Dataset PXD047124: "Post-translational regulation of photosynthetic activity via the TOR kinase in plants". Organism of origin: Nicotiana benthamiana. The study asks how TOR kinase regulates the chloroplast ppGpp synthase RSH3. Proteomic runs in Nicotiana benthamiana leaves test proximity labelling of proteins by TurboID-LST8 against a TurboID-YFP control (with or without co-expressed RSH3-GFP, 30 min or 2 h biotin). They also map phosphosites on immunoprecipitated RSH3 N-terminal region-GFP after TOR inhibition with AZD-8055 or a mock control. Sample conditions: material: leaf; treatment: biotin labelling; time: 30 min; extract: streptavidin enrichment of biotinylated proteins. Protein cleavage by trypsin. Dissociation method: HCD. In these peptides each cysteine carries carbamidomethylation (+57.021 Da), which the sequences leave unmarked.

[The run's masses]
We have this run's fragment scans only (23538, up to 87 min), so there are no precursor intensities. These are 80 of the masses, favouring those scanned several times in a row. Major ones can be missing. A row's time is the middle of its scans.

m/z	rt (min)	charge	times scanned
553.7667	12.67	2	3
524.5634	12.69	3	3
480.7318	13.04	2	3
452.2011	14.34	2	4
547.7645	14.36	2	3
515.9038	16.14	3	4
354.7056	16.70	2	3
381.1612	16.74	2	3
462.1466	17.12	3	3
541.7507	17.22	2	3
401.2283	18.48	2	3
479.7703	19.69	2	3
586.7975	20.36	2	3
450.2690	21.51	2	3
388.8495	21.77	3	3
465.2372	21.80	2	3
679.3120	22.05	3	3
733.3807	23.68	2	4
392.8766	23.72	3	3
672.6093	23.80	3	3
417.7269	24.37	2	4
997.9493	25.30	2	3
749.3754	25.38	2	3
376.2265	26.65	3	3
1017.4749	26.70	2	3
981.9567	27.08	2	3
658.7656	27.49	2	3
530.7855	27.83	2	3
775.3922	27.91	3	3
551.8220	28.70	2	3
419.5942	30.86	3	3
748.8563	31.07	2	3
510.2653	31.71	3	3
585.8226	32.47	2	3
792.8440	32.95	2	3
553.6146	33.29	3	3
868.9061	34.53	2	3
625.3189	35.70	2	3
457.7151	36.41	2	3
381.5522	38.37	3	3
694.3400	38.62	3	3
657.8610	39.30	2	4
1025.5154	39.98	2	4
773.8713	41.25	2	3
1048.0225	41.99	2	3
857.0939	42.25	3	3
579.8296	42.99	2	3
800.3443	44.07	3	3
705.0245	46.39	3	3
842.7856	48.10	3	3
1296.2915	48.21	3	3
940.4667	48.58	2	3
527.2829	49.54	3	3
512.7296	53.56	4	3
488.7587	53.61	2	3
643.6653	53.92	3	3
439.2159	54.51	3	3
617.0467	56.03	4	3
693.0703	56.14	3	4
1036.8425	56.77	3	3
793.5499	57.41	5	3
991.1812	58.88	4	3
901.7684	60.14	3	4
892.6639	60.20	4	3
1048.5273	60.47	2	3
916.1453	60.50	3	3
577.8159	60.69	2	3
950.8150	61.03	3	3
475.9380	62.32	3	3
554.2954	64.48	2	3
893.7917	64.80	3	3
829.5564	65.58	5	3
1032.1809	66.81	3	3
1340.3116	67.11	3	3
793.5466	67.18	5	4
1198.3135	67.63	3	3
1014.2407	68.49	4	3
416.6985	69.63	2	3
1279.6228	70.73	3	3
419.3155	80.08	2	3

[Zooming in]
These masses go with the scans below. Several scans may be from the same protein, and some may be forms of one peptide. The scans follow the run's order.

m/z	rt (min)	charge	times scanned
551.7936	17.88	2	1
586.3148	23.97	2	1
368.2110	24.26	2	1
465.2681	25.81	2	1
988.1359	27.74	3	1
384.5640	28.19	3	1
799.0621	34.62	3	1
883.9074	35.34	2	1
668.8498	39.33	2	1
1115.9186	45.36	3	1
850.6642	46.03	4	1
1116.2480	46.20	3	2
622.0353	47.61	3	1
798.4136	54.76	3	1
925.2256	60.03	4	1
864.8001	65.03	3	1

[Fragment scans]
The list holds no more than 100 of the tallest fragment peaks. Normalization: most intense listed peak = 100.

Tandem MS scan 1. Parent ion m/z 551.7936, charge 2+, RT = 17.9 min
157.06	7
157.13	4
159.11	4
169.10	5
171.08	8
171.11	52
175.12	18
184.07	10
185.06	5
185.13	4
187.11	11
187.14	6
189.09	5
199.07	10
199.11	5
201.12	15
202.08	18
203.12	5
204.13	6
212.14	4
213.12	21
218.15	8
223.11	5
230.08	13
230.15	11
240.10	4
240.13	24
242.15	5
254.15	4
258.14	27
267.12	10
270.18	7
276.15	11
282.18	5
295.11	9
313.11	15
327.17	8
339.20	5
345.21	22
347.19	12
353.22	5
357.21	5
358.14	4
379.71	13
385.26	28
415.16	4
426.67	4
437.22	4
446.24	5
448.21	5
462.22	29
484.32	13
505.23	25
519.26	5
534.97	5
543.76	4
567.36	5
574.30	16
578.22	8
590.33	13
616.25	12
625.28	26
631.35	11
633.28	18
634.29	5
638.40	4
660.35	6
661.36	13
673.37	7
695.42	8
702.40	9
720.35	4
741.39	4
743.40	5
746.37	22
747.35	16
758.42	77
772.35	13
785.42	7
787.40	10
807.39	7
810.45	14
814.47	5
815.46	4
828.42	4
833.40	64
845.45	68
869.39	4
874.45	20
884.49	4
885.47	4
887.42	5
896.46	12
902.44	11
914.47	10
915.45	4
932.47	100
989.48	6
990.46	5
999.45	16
Proposed sequence: AVVSLQGGDEK
Chance of being right: 90%
Alternatives: none
Source protein: a variant or close relative of arginine--tRNA ligase (LOC104226177, A0A1U7WQ67, Nicotiana sylvestris)
Explained peaks:
- b2+, 171.11
- internal GGD, 230.08
- y2-H2O+, 258.14
- b3+, 270.18
- y2+, 276.15
- b4-H2O+, 339.20
- b4+, 357.21
- y4+, 448.21
- y5+, 505.23
- y6-NH3+, 616.25
- y6+, 633.28
- y7+, 746.37
- y8+, 833.40
- y9-H2O+, 914.47
- y9+, 932.47

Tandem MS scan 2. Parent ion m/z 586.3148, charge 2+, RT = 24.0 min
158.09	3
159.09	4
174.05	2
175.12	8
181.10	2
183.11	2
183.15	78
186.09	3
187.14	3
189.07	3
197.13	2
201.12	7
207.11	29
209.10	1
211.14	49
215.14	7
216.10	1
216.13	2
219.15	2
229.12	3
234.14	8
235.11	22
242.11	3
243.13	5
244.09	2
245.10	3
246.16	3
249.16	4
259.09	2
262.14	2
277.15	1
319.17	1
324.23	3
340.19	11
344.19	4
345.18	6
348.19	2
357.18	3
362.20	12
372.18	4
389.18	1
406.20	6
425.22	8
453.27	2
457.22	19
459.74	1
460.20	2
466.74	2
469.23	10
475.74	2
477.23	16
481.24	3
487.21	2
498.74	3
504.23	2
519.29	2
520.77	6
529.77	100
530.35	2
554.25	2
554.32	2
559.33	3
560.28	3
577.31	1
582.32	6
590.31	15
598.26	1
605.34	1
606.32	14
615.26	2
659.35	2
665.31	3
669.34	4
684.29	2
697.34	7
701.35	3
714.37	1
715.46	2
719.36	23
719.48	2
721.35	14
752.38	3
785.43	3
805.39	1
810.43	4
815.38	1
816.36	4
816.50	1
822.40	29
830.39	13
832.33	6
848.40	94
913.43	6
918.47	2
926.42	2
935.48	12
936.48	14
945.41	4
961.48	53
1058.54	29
Proposed sequence: IPIEEIDQSK
Chance of being right: 99%
Alternatives: none
Source protein: Ferredoxin--nitrite reductase, chloroplastic (LOC107798816, A0A1S4AL04, Nicotiana tabacum)
Explained peaks:
- a2+, 183.15
- internal ID-CO, 201.12
- b2+, 211.14
- internal IE-CO, 215.14
- internal QS, 216.10
- y2-H2O+, 216.13
- internal ID, 229.12
- y2+, 234.14
- internal IE, 243.13
- internal DQ, 244.09
- internal EE, 259.09
- b3+, 324.23
- internal PIE, 340.19
- y3-H2O+, 344.19
- y3-NH3+, 345.18
- y3+, 362.20
- internal IEE, 372.18
- b4+, 453.27
- y4-NH3+, 460.20
- internal PIEE, 469.23
- y4+, 477.23
- y8++, 481.24
- y9-H2O++, 520.77
- y9++, 529.77
- precursor-H2O++, 577.31
- b5+, 582.32
- y5+, 590.31
- internal PIEEID, 697.34
- y6-H2O+, 701.35
- y6+, 719.36
- b7+, 810.43
- y7-H2O+, 830.39
- y7+, 848.40
- y8+, 961.48
- y9+, 1058.54

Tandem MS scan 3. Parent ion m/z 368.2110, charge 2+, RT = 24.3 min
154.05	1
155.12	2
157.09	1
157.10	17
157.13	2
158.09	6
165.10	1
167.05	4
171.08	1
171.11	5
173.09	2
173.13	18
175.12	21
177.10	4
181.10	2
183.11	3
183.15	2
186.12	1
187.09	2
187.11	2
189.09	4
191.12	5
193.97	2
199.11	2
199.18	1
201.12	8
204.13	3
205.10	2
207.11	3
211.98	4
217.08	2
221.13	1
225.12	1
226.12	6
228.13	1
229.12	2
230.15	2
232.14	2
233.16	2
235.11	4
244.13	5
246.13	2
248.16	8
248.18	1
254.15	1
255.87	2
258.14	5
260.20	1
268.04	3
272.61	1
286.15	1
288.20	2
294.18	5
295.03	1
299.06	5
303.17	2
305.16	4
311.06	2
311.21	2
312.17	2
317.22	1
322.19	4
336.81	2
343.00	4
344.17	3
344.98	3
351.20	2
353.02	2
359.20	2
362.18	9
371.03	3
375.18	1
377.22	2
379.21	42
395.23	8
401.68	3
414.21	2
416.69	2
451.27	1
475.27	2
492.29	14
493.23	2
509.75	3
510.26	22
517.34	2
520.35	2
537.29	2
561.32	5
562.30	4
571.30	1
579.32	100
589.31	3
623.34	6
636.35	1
Proposed sequence: GVSLGFR
Chance of being right: 98%
Alternatives: none
Source protein: Uncharacterized protein LOC104246167 isoform X1 (LOC104246167, A0A1U7YE49, Nicotiana sylvestris)
Explained peaks:
- b2+, 157.10
- y1-NH3+, 158.09
- internal LG, 171.11
- internal SL-CO, 173.13
- y1+, 175.12
- internal GF-CO, 177.10
- internal SL-H2O, 183.11
- internal VS, 187.11
- internal SL, 201.12
- internal GF, 205.10
- b3-H2O+, 226.12
- b3+, 244.13
- internal SLG, 258.14
- y2-NH3+, 305.16
- y2+, 322.19
- precursor-H2O++, 359.20
- y3-NH3+, 362.18
- y3+, 379.21
- y4-NH3+, 475.27
- y4+, 492.29
- y5-H2O+, 561.32
- y5-NH3+, 562.30
- y5+, 579.32

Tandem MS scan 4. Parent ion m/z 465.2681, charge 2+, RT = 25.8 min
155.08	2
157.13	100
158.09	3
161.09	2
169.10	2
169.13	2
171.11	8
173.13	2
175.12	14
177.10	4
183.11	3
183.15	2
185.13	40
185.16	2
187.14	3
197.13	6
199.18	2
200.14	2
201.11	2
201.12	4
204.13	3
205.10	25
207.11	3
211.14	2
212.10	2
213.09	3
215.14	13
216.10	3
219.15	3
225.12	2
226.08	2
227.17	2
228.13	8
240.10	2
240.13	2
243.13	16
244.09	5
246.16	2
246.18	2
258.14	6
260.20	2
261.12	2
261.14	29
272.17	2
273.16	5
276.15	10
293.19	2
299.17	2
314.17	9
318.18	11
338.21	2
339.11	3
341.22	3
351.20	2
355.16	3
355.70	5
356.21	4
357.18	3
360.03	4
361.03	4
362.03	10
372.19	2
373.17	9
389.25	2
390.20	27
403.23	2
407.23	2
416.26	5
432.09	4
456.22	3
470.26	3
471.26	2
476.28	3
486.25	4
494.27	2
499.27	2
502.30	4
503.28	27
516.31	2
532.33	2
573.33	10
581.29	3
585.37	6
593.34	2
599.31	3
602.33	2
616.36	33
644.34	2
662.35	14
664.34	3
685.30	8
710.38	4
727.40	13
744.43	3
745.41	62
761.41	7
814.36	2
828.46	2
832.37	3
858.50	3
Proposed sequence: ALELLNEK
Chance of being right: 99%
Alternatives: none
Source protein: arginine--tRNA ligase (LOC104226177, A0A1U7WQ67, Nicotiana sylvestris)
Explained peaks:
- a2+, 157.13
- b2+, 185.13
- internal LL-CO, 199.18
- internal LN-CO, 200.14
- internal LE-CO, 215.14
- internal NE-CO, 216.10
- internal LE-H2O, 225.12
- internal NE-H2O, 226.08
- internal LL, 227.17
- internal LN, 228.13
- internal LE, 243.13
- internal NE, 244.09
- y2-H2O+, 258.14
- y2+, 276.15
- b3+, 314.17
- internal LEL-H2O, 338.21
- internal LLN, 341.22
- internal LEL, 356.21
- internal LNE, 357.18
- y3-H2O+, 372.19
- y3-NH3+, 373.17
- y3+, 390.20
- internal ELLN, 470.26
- y4-NH3+, 486.25
- y4+, 503.28
- y5+, 616.36
- y6-H2O+, 727.40
- y6+, 745.41
- y7+, 858.50

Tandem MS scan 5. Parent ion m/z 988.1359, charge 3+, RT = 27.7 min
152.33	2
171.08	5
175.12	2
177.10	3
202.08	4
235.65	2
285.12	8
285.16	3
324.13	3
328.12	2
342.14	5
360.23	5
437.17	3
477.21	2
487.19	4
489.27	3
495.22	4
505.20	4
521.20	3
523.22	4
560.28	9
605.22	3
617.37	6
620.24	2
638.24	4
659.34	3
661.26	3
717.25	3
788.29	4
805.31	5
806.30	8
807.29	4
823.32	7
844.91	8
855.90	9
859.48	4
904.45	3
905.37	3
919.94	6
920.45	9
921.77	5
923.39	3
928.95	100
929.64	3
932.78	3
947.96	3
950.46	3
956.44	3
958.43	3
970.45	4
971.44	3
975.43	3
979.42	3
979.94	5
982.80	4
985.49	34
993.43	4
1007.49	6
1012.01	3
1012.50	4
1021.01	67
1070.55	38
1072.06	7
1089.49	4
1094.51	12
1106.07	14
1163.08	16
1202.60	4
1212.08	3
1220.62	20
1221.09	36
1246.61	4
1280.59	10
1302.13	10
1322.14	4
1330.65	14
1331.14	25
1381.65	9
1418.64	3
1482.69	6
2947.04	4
Proposed sequence: GGSTGYDNAVALPAGGRGDEEELEKENVK
Chance of being right: 99%
Alternatives: none
Source protein: Oxygen-evolving enhancer protein 1, chloroplastic (psbO1, I0B7J1, Nicotiana benthamiana)
Explained peaks:
- b3+, 202.08
- b4-H2O+, 285.12
- internal NAV, 285.16
- b5-H2O+, 342.14
- y3+, 360.23
- internal TGYD, 437.17
- y4+, 489.27
- a6+, 495.22
- b6-H2O+, 505.20
- b6+, 523.22
- y5+, 617.37
- b7-H2O+, 620.24
- b7+, 638.24
- b9-H2O+, 805.31
- b9-NH3+, 806.30
- b9+, 823.32
- y15++, 844.91
- y7+, 859.48
- b10-NH3+, 905.37
- y17-H2O++, 919.94
- y17-NH3++, 920.45
- y17++, 928.95
- b11-H2O+, 975.43
- b21-NH3++, 979.42
- y18++, 985.49
- b11+, 993.43
- y19-H2O++, 1012.01
- y19-NH3++, 1012.50
- y19++, 1021.01
- y20++, 1070.55
- b12-NH3+, 1089.49
- y21++, 1106.07
- y22++, 1163.08
- y23-NH3++, 1212.08
- y23++, 1220.62
- y10+, 1246.61
- y24++, 1302.13
- y25-NH3++, 1322.14
- y25++, 1330.65
- y12+, 1418.64

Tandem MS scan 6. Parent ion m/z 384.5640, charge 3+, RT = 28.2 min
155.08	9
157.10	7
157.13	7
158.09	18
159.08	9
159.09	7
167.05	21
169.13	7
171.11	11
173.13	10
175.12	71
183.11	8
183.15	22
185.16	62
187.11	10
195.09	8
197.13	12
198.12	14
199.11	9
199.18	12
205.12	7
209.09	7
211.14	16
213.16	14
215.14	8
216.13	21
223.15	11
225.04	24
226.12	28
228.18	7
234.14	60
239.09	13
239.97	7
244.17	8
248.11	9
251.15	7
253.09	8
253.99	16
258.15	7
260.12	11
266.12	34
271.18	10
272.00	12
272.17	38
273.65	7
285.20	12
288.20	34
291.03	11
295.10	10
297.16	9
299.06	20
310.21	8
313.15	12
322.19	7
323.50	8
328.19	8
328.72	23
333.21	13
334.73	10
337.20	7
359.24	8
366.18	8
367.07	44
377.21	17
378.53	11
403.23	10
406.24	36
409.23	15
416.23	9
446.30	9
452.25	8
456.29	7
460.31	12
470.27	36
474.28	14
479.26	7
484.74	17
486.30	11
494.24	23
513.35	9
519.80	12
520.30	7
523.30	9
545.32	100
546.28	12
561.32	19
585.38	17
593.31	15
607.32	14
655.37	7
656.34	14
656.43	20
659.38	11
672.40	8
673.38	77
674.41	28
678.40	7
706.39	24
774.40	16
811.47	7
Proposed sequence: LVGAHIDLVSK
Chance of being right: 99%
Alternatives: none
Source protein: D-cysteine desulfhydrase (LOC104213612, A0A1U7VGI2, Nicotiana sylvestris)
Explained peaks:
- a2+, 185.16
- b2+, 213.16
- y4-NH3++, 215.14
- y2-H2O+, 216.13
- y2+, 234.14
- internal GAH, 266.12
- internal AHI, 322.19
- internal DLV, 328.19
- y3+, 333.21
- internal HID, 366.18
- y7++, 406.24
- y4+, 446.30
- y9++, 470.27
- internal HIDL, 479.26
- y10++, 519.80
- y5+, 561.32
- y6+, 674.41
- a7+, 678.40
- b7+, 706.39
- y7+, 811.47

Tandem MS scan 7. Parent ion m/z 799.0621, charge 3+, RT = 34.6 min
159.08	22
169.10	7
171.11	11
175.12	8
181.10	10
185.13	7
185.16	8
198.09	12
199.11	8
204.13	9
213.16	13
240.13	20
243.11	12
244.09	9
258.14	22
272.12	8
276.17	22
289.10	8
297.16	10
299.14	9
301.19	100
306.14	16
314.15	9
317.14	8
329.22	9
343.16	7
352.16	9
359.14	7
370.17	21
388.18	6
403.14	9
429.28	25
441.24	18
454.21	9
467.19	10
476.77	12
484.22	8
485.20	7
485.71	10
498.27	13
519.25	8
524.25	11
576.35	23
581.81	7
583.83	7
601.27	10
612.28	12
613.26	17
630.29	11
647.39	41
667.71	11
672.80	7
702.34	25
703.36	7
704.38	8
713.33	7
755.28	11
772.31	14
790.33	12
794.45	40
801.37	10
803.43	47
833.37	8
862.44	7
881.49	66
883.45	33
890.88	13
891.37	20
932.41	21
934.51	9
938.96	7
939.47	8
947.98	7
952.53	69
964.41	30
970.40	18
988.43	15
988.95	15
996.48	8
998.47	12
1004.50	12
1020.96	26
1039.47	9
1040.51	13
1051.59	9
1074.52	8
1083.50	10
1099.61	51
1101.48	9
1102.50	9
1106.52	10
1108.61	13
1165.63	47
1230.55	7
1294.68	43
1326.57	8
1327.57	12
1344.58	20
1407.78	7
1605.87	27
Proposed sequence: GTGTANQCPTIEGGVASFAFKPGK
Chance of being right: 99%
Alternatives: none
Source protein: Oxygen-evolving enhancer protein 1, chloroplastic (psbO1, I0B7J1, Nicotiana benthamiana)
Explained peaks:
- b2+, 159.08
- internal VA, 171.11
- internal PT-H2O, 181.10
- b3-H2O+, 198.09
- internal PT, 199.11
- y2+, 204.13
- internal VAS-H2O, 240.13
- internal NQ, 243.11
- internal EGG, 244.09
- internal VAS, 258.14
- internal FK, 276.17
- internal QC, 289.10
- b4-H2O+, 299.14
- y3+, 301.19
- internal ASF, 306.14
- internal ANQ, 314.15
- b4+, 317.14
- internal EGGV, 343.16
- internal CPT, 359.14
- b5-H2O+, 370.17
- b5+, 388.18
- internal NQC, 403.14
- y4+, 429.28
- y8++, 441.24
- y9++, 476.77
- b6-H2O+, 484.22
- b6-NH3+, 485.20
- y5+, 576.35
- b7-H2O+, 612.28
- b7-NH3+, 613.26
- b7+, 630.29
- y6+, 647.39
- y14++, 704.38
- b8-H2O+, 772.31
- b8+, 790.33
- y7+, 794.45
- y16++, 803.43
- y8+, 881.49
- y17++, 883.45
- y9-H2O+, 934.51
- y18-NH3++, 938.96
- y18-NH3++ isotope, 939.47
- y9+, 952.53
- b10-H2O+, 970.40
- b10+, 988.43
- y19++, 1004.50
- b21-NH3++, 1039.47
- y10+, 1051.59
- b11-H2O+, 1083.50
- b11+, 1101.48
- b11+ isotope, 1102.50
- y11+, 1108.61
- y12+, 1165.63
- b12+, 1230.55
- y13+, 1294.68
- b14-H2O+, 1326.57
- b14-NH3+, 1327.57
- b14+, 1344.58
- y14+, 1407.78
- y16+, 1605.87

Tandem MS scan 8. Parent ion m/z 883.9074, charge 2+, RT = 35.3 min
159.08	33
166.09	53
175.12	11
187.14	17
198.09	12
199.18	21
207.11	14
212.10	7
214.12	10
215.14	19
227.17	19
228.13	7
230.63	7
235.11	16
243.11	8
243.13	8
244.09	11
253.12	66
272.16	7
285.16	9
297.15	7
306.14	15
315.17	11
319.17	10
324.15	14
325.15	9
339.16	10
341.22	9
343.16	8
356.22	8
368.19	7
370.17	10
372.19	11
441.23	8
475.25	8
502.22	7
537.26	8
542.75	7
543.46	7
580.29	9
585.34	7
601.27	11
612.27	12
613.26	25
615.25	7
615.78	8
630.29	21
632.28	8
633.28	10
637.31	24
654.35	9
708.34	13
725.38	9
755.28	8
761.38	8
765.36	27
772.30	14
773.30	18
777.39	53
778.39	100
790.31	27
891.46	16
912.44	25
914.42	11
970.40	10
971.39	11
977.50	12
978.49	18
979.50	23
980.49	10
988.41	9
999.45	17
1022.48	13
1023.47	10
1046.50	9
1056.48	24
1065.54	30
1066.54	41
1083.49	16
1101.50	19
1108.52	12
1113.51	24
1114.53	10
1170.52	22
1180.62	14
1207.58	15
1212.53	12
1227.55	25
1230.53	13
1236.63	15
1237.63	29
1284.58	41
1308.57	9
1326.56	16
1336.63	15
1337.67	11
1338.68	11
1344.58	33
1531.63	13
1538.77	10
Relative to scan 7, the neutral mass is about 628.36 Da lighter. Shared peaks include scan 7's b2+, b7+, b8+, b10+, b11+, b12+ and b14+. Moved by the same mass: that scan's y7+ to 166.09 (y1+ here), y8+ to 253.12 (y2+ here), y9+ to 324.15 (y3+ here), y12+ to 537.26 (y6+ here).
Proposed sequence: GTGTANQCPTIEGGVASF
Chance of being right: 99%
Alternatives: none
Source protein: Oxygen-evolving enhancer protein 1, chloroplastic (psbO1, I0B7J1, Nicotiana benthamiana)
Explained peaks:
- b2+, 159.08
- y1+, 166.09
- b3-H2O+, 198.09
- internal GGV, 214.12
- internal GVA, 228.13
- y2-H2O+, 235.11
- internal EGG, 244.09
- y2+, 253.12
- internal GGVA, 285.16
- y3-H2O+, 306.14
- internal GVAS, 315.17
- y3+, 324.15
- internal EGGV, 343.16
- b5-H2O+, 370.17
- internal PTIE, 441.23
- b6+, 502.22
- y6+, 537.26
- b7-H2O+, 612.27
- b7-NH3+, 613.26
- b7+, 630.29
- y8-H2O+, 761.38
- b8-H2O+, 772.30
- b8-NH3+, 773.30
- b8+, 790.31
- b10-H2O+, 970.40
- b10-NH3+, 971.39
- b10+, 988.41
- b11-H2O+, 1083.49
- b11+, 1101.50
- b12-H2O+, 1212.53
- b12+, 1230.53
- b14-H2O+, 1326.56
- b14+, 1344.58

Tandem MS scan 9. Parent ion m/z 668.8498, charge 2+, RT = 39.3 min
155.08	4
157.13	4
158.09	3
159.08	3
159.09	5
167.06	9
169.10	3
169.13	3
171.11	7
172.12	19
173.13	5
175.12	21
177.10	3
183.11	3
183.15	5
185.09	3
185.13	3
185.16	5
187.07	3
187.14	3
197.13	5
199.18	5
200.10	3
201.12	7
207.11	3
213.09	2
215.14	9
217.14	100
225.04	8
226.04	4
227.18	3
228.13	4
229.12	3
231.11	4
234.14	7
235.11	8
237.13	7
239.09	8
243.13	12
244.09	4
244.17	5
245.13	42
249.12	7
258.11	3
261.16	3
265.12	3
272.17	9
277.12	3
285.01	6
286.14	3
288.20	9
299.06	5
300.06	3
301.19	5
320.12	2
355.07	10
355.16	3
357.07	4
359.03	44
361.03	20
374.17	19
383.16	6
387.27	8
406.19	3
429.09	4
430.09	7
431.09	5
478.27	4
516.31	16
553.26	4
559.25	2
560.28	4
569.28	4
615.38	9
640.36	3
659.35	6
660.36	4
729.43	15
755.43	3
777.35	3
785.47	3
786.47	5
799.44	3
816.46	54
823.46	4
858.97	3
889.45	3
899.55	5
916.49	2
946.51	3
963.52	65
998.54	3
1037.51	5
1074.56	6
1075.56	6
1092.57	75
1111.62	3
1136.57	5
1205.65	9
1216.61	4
Proposed sequence: MLEFSNVEVLR
Chance of being right: 99%
Alternatives: none
Source protein: arginine--tRNA ligase (LOC104226177, A0A1U7WQ67, Nicotiana sylvestris)
Explained peaks:
- y1-NH3+, 158.09
- y1+, 175.12
- internal VE-CO, 201.12
- internal FS-CO, 207.11
- internal LE-CO, 215.14
- a2+, 217.14
- internal VE, 229.12
- internal FS, 235.11
- internal LE, 243.13
- b2+, 245.13
- internal EF-CO, 249.12
- internal EF, 277.12
- y2+, 288.20
- b3+, 374.17
- y3+, 387.27
- y4+, 516.31
- y5+, 615.38
- y6+, 729.43
- y7+, 816.46
- y8+, 963.52
- y9-H2O+, 1074.56
- y9-H2O+ isotope, 1075.56
- y9+, 1092.57
- y10+, 1205.65

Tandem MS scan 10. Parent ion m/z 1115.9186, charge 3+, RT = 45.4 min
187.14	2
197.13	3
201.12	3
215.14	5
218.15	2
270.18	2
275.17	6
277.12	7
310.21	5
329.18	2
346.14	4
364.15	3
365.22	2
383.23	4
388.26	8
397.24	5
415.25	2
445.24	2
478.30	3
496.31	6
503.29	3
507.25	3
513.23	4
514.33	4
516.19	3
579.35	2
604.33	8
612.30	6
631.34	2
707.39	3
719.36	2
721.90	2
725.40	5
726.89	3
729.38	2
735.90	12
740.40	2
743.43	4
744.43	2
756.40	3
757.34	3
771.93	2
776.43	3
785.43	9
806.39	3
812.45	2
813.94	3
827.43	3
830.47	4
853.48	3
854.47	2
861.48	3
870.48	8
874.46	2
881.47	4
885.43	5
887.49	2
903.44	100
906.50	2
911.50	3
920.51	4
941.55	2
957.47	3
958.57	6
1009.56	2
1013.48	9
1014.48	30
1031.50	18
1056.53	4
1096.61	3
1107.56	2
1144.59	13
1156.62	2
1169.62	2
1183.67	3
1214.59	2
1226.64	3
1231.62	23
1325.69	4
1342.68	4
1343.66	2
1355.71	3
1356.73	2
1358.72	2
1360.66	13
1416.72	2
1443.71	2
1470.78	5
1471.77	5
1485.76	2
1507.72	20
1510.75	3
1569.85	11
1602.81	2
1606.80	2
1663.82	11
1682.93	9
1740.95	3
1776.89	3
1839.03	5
Proposed sequence: ITLSVTQSKPQTGEVIGVFESIQPSDTDLGAK
Chance of being right: 99%
Alternatives: none
Source protein: a variant or close relative of Oxygen-evolving enhancer protein 1, chloroplastic (psbO1, I0B7J1, Nicotiana benthamiana)
Explained peaks:
- a2+, 187.14
- b2-H2O+, 197.13
- y2-NH3+, 201.12
- b2+, 215.14
- y2+, 218.15
- internal VIG, 270.18
- y3+, 275.17
- internal FE, 277.12
- b3-H2O+, 310.21
- internal VTQ, 329.18
- internal FES-H2O, 346.14
- internal FES, 364.15
- y4+, 388.26
- b4-H2O+, 397.24
- b4+, 415.25
- internal TQSK, 445.24
- b5-H2O+, 496.31
- y5+, 503.29
- y10-H2O++, 507.25
- internal PQTGE, 513.23
- b5+, 514.33
- internal PSDTD, 516.19
- y6+, 604.33
- internal PQTGEV, 612.30
- y7+, 719.36
- b14-H2O++, 726.89
- b14++, 735.90
- b7+, 743.43
- b15-H2O++, 776.43
- b15++, 785.43
- y8+, 806.39
- b8-H2O+, 812.45
- b8+, 830.47
- b17-H2O++, 861.48
- b17++, 870.48
- y9-H2O+, 885.43
- y9+, 903.44
- b18-NH3++, 911.50
- b9+, 958.57
- y10-H2O+, 1013.48
- y10-NH3+, 1014.48
- y10+, 1031.50
- y11+, 1144.59
- b11+, 1183.67
- y12-NH3+, 1214.59
- y12+, 1231.62
- y13+, 1360.66
- y27++, 1416.72
- b14+, 1470.78
- b14+ isotope, 1471.77
- y14+, 1507.72
- b15+, 1569.85
- y15+, 1606.80
- y16+, 1663.82
- b16+, 1682.93
- y17+, 1776.89
- b18+, 1839.03

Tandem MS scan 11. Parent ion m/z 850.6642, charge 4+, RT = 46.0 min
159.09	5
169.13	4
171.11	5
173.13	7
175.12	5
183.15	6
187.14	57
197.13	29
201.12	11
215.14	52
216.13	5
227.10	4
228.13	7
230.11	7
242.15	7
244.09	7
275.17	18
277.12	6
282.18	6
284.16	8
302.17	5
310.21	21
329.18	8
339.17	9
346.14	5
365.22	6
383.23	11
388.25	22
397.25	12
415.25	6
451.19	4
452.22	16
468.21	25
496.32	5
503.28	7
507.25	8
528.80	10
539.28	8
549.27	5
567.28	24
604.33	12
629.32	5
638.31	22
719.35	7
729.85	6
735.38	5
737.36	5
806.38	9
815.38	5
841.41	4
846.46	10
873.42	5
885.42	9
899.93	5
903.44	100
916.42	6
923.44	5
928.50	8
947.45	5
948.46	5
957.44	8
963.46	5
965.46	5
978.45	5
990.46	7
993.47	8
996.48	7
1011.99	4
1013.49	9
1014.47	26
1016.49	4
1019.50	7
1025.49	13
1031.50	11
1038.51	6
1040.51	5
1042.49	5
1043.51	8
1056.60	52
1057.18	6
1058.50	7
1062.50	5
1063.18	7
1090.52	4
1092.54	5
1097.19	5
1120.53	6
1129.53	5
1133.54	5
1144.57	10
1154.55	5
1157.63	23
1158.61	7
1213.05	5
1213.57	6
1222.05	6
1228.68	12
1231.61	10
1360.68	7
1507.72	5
Proposed sequence: ITLSVTQSKPETGEVIGVFESIQPSDTDLGAK, carrying an iron(III) ion in place of three protons (+52.911 Da) at an undetermined site
Chance of being right: 40%
Alternatives: none
Source protein: Oxygen-evolving enhancer protein 1, chloroplastic (psbO1, I0B7J1, Nicotiana benthamiana), if the peptide is right
Explained peaks:
- internal IG, 171.11
- a2+, 187.14
- b2-H2O+, 197.13
- y2-NH3+, 201.12
- b2+, 215.14
- internal SK, 216.13
- internal TQ, 230.11
- internal IQ, 242.15
- y3+, 275.17
- internal FE, 277.12
- internal TLS-H2O, 284.16
- internal TLS, 302.17
- b3-H2O+, 310.21
- internal VTQ, 329.18
- y4+, 388.25
- b4-H2O+, 397.25
- b4+, 415.25
- y9++, 452.22
- b5-H2O+, 496.32
- y5+, 503.28
- y10-H2O++, 507.25
- y6+, 604.33
- y7+, 719.35
- y8+, 806.38
- y9-H2O+, 885.42
- y9+, 903.44
- b19-NH3++, 1011.99
- y10-H2O+, 1013.49
- y10-NH3+, 1014.47
- y10+, 1031.50
- y30+++, 1062.50
- y11+, 1144.57
- y12+, 1231.61
- y14+, 1507.72

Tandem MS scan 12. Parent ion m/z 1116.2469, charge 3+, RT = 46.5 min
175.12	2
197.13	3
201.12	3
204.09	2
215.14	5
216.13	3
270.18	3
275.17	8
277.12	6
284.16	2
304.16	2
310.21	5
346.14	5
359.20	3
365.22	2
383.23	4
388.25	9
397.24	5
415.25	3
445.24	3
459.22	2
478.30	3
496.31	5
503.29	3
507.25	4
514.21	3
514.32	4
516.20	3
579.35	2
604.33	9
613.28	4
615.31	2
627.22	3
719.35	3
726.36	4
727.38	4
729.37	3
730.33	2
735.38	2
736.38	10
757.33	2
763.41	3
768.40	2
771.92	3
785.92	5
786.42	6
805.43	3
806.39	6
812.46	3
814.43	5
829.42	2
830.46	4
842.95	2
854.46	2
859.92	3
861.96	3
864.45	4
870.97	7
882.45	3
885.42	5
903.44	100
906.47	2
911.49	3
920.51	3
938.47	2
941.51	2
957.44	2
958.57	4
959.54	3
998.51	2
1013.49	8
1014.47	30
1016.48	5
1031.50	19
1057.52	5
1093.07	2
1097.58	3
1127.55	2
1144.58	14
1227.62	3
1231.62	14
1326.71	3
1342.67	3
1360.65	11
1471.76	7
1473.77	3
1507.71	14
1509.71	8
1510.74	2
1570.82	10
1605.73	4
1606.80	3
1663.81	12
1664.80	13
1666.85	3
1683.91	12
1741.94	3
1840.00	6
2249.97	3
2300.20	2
Proposed sequence: ITLSVTQSKPETGEVIGVFESIQPSDTDLGAK
Chance of being right: 99%
Alternatives: none
Source protein: Oxygen-evolving enhancer protein 1, chloroplastic (psbO1, I0B7J1, Nicotiana benthamiana)
Explained peaks:
- b2-H2O+, 197.13
- y2-NH3+, 201.12
- b2+, 215.14
- internal SK, 216.13
- internal VIG, 270.18
- y3+, 275.17
- internal FE, 277.12
- internal GVF, 304.16
- b3-H2O+, 310.21
- y4+, 388.25
- b4-H2O+, 397.24
- b4+, 415.25
- internal TQSK, 445.24
- b5-H2O+, 496.31
- y5+, 503.29
- y10-H2O++, 507.25
- internal PETGE, 514.21
- b5+, 514.32
- internal PSDTD, 516.20
- y6+, 604.33
- internal PETGEV, 613.28
- y7+, 719.35
- b14-H2O++, 727.38
- b14++, 736.38
- b15++, 785.92
- b15++ isotope, 786.42
- y8+, 806.39
- b8-H2O+, 812.46
- b8+, 830.46
- b17-H2O++, 861.96
- b17++, 870.97
- y9-H2O+, 885.42
- y9+, 903.44
- b18-H2O++, 911.49
- b18++, 920.51
- y18++, 938.47
- b9+, 958.57
- y10-H2O+, 1013.49
- y10-NH3+, 1014.47
- y10+, 1031.50
- b21-H2O++, 1093.07
- y11-NH3+, 1127.55
- y11+, 1144.58
- y12+, 1231.62
- y13-H2O+, 1342.67
- y13+, 1360.65
- b14+, 1471.76
- y14+, 1507.71
- b15+, 1570.82
- y15+, 1606.80
- y16+, 1663.81
- b16+, 1683.91
- b18+, 1840.00

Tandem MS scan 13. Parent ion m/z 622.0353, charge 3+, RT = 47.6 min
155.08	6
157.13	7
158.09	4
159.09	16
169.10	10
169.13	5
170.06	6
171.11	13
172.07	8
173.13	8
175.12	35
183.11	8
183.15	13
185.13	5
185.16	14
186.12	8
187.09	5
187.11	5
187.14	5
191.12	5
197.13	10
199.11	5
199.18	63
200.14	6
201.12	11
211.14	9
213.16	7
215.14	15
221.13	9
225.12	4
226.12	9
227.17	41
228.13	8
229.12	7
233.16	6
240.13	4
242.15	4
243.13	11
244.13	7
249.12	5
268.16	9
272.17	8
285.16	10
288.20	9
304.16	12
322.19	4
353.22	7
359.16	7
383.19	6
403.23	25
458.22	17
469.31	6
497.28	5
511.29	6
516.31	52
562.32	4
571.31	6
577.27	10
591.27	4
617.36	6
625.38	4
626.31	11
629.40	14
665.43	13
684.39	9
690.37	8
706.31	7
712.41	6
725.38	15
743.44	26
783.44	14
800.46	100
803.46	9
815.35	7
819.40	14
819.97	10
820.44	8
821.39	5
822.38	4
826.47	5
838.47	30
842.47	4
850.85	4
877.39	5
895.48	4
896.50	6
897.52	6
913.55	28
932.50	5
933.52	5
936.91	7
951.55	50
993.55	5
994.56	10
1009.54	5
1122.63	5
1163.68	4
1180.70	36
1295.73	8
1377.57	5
Proposed sequence: LLVDKDPGLIGNLLVER
Chance of being right: 99%
Alternatives: none
Source protein: D-cysteine desulfhydrase (LOC104213612, A0A1U7VGI2, Nicotiana sylvestris)
Explained peaks:
- internal PG, 155.08
- y1-NH3+, 158.09
- internal GL, 171.11
- internal GN, 172.07
- y1+, 175.12
- internal LV-CO, 185.16
- a2+, 199.18
- internal NL-CO, 200.14
- internal VE-CO, 201.12
- internal LV, 213.16
- b2+, 227.17
- internal NL, 228.13
- internal VE, 229.12
- internal DK, 244.13
- internal PGL, 268.16
- internal IGN, 285.16
- y2+, 304.16
- internal DKD, 359.16
- internal DPGL, 383.19
- y3+, 403.23
- internal VDKD, 458.22
- y4+, 516.31
- y5+, 629.40
- b6+, 684.39
- y13++, 712.41
- y6+, 743.44
- y7-NH3+, 783.44
- y7+, 800.46
- b8+, 838.47
- y8+, 913.55
- b9+, 951.55
- y11-NH3+, 1163.68
- y11+, 1180.70
- y12+, 1295.73

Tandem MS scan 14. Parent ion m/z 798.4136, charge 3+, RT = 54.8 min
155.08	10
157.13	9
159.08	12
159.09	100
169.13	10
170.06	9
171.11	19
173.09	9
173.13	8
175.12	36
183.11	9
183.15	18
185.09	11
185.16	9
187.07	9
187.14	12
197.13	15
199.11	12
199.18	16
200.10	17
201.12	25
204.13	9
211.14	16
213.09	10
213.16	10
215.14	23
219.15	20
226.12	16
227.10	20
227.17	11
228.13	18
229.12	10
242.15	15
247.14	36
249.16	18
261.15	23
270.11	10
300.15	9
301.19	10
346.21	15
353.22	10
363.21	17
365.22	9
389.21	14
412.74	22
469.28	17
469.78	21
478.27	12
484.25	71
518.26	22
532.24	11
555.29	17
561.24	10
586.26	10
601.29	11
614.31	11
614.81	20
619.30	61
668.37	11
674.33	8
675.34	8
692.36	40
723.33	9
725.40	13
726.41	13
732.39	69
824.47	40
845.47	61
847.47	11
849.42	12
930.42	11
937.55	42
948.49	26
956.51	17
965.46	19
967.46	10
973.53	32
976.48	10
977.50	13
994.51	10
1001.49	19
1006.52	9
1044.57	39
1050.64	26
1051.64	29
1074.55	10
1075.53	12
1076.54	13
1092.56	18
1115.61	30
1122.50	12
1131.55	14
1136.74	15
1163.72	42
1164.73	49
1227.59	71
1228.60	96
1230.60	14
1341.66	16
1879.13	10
Proposed sequence: FVVQGFGNVGSWAAQLITEQGGK
Chance of being right: 99%
Alternatives: none
Source protein: Glutamate dehydrogenase (LOC104217259, A0A1U7VHC4, Nicotiana sylvestris)
Explained peaks:
- W immonium, 159.09
- y2+, 204.13
- a2+, 219.15
- b2+, 247.14
- y3+, 261.15
- b3+, 346.21
- y4+, 389.21
- y9-H2O++, 478.27
- y5+, 518.26
- y6-H2O+, 601.29
- y6+, 619.30
- y7+, 732.39
- y8+, 845.47
- b8+, 849.42
- b9+, 948.49
- y9-NH3+, 956.51
- y9+, 973.53
- y10+, 1044.57
- b11-H2O+, 1074.55
- b11-NH3+, 1075.53
- b11-NH3+ isotope, 1076.54
- b11+, 1092.56
- y11+, 1115.61
Apparently also in the isolation window: RGGLNVGAVLILPEGFELAPPDR, 3+, precursor 797.45. Ions: y1+ 175.12, y4+ 484.25, y5+ 555.29, y6+ 668.37, b10+ 937.55, b11+ 1050.64, b12+ 1163.72, y11+ 1227.59

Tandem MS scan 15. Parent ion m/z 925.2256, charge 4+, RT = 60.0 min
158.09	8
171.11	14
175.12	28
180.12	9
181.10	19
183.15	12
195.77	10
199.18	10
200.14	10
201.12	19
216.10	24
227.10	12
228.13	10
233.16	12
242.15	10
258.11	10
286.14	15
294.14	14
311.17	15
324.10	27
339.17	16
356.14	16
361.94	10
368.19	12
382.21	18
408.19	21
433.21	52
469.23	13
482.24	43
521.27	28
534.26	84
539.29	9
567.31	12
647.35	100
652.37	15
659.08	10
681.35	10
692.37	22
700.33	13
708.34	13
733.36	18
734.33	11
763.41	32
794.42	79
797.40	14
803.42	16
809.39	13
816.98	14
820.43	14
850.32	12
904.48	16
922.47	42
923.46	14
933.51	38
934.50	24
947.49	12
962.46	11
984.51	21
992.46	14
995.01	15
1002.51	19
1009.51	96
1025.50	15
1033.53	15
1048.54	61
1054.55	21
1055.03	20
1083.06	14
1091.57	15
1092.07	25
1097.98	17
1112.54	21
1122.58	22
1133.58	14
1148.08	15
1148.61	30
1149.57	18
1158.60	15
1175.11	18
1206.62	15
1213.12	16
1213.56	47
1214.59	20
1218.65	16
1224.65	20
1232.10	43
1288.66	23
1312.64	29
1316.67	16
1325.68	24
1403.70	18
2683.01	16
Proposed sequence: NPVGNPLAGIDPEEIVDTRPYTNLLSQFITGNSR
Chance of being right: 90%
Alternatives: PNVGNPLAGIDPEEIVDTRPYTNLLSQFITGNSR - 5%
These differ by one swap of neighbours.
Source protein: Ferredoxin--nitrite reductase, chloroplastic (LOC107798816, A0A1S4AL04, Nicotiana tabacum)
Explained peaks for the first candidate:
- y1-NH3+, 158.09
- internal GI, 171.11
- y1+, 175.12
- internal NL-CO, 200.14
- internal LS, 201.12
- internal TN, 216.10
- internal PE, 227.10
- internal NL, 228.13
- internal LAG, 242.15
- internal GID, 286.14
- b3-NH3+, 294.14
- b3+, 311.17
- internal PEE, 356.14
- b4+, 368.19
- internal GNPL, 382.21
- y4+, 433.21
- internal PEEI, 469.23
- b5+, 482.24
- y5+, 534.26
- internal PLAGID, 567.31
- y6+, 647.35
- b7+, 692.37
- b8+, 763.41
- y7+, 794.42
- b9+, 820.43
- y8-H2O+, 904.48
- y8+, 922.47
- b10+, 933.51
- y17++, 984.51
- y9+, 1009.51
- y18-NH3++, 1033.53
- b11+, 1048.54
- y19-NH3++, 1083.06
- y19++, 1091.57
- y19++ isotope, 1092.07
- y10+, 1122.58
- b22++, 1175.11
- y11-NH3+, 1218.65
- b23++, 1232.10
- b24++, 1288.66
- y23-H2O++, 1316.67
- y23++, 1325.68
- b14+, 1403.70

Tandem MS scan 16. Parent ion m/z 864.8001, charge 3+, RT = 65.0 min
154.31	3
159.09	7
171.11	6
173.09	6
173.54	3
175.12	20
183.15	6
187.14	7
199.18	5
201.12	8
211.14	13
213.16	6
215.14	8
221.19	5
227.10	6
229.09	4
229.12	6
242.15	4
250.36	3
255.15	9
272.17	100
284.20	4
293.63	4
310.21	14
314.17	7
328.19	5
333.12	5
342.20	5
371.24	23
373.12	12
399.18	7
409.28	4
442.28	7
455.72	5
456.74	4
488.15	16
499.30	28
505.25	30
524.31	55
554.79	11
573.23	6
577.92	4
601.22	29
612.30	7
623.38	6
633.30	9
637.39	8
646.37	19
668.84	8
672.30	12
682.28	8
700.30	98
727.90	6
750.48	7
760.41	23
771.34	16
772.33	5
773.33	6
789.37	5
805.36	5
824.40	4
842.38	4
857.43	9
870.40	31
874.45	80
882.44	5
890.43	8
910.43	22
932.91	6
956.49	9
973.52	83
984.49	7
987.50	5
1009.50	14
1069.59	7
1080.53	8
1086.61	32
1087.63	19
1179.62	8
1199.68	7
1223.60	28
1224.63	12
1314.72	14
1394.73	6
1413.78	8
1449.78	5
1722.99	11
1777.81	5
Proposed sequence: AVPCDDLVPLVVDLLVNNFGAVPR
Chance of being right: 99%
Alternatives: none
Source protein: Ferredoxin--nitrite reductase, chloroplastic (LOC107798816, A0A1S4AL04, Nicotiana tabacum)
Explained peaks:
- b2+, 171.11
- y1+, 175.12
- internal PL-CO, 183.15
- internal DL-CO, 201.12
- internal PL, 211.14
- internal LV, 213.16
- internal NN, 229.09
- internal DL, 229.12
- y2-NH3+, 255.15
- y2+, 272.17
- internal LVP, 310.21
- internal VVD, 314.17
- internal DLV, 328.19
- internal DLL, 342.20
- y3+, 371.24
- internal PCD, 373.12
- internal VPLV, 409.28
- y4+, 442.28
- internal PCDD, 488.15
- y5+, 499.30
- internal PLVVD, 524.31
- internal PLVVDL, 637.39
- y6+, 646.37
- internal PCDDLV, 700.30
- y7+, 760.41
- b7+, 771.34
- y8-NH3+, 857.43
- b8+, 870.40
- y8+, 874.45
- y9-NH3+, 956.49
- y9+, 973.52
- y10-NH3+, 1069.59
- b10+, 1080.53
- y10+, 1086.61
- y11+, 1199.68
- y12+, 1314.72
- y13+, 1413.78
- y16+, 1722.99

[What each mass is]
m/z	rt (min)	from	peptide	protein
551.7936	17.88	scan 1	AVVSLQGGDEK	a variant or close relative of arginine--tRNA ligase (A0A1U7WQ67)
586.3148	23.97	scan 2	IPIEEIDQSK	Ferredoxin--nitrite reductase, chloroplastic (A0A1S4AL04)
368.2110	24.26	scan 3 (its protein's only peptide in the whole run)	GVSLGFR	Uncharacterized protein LOC104246167 isoform X1 (A0A1U7YE49) (rests on one peptide)
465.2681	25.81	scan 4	ALELLNEK	arginine--tRNA ligase (A0A1U7WQ67)
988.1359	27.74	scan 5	GGSTGYDNAVALPAGGRGDEEELEKENVK	psbO1
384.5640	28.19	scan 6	LVGAHIDLVSK	D-cysteine desulfhydrase (A0A1U7VGI2)
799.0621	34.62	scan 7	GTGTANQCPTIEGGVASFAFKPGK	psbO1
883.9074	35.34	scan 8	GTGTANQCPTIEGGVASF	psbO1
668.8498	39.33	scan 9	MLEFSNVEVLR	arginine--tRNA ligase (A0A1U7WQ67)
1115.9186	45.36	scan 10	ITLSVTQSKPQTGEVIGVFESIQPSDTDLGAK	a variant or close relative of psbO1
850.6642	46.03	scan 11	ITLSVTQSKPETGEVIGVFESIQPSDTDLGAK + an iron(III) ion in place of three protons (+52.911 Da) (site open) (only a guess)	psbO1, if the peptide is right
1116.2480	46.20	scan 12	ITLSVTQSKPETGEVIGVFESIQPSDTDLGAK	psbO1
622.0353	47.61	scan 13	LLVDKDPGLIGNLLVER	D-cysteine desulfhydrase (A0A1U7VGI2)
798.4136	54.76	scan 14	FVVQGFGNVGSWAAQLITEQGGK	Glutamate dehydrogenase (A0A1U7VHC4)
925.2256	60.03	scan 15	NPVGNPLAGIDPEEIVDTRPYTNLLSQFITGNSR	Ferredoxin--nitrite reductase, chloroplastic (A0A1S4AL04)
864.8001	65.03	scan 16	AVPCDDLVPLVVDLLVNNFGAVPR	Ferredoxin--nitrite reductase, chloroplastic (A0A1S4AL04)

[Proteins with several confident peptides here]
- Scans 1, 4 and 9: 3 peptides of arginine--tRNA ligase (LOC104226177, A0A1U7WQ67, Nicotiana sylvestris) or of its close relatives.
- Scans 2, 15 and 16: 3 peptides of Ferredoxin--nitrite reductase, chloroplastic (LOC107798816, A0A1S4AL04, Nicotiana tabacum). These scans cover residues 96-105, 205-238 and 569-592 of its 599 residues.
- Scans 5, 7, 8, 10 and 12: 5 peptides of Oxygen-evolving enhancer protein 1, chloroplastic (psbO1, I0B7J1, Nicotiana benthamiana) or of its close relatives. Scan 11 may belong here too.
- Scans 6 and 13: 2 peptides of D-cysteine desulfhydrase (LOC104213612, A0A1U7VGI2, Nicotiana sylvestris). These scans cover residues 190-217 of its 445 residues.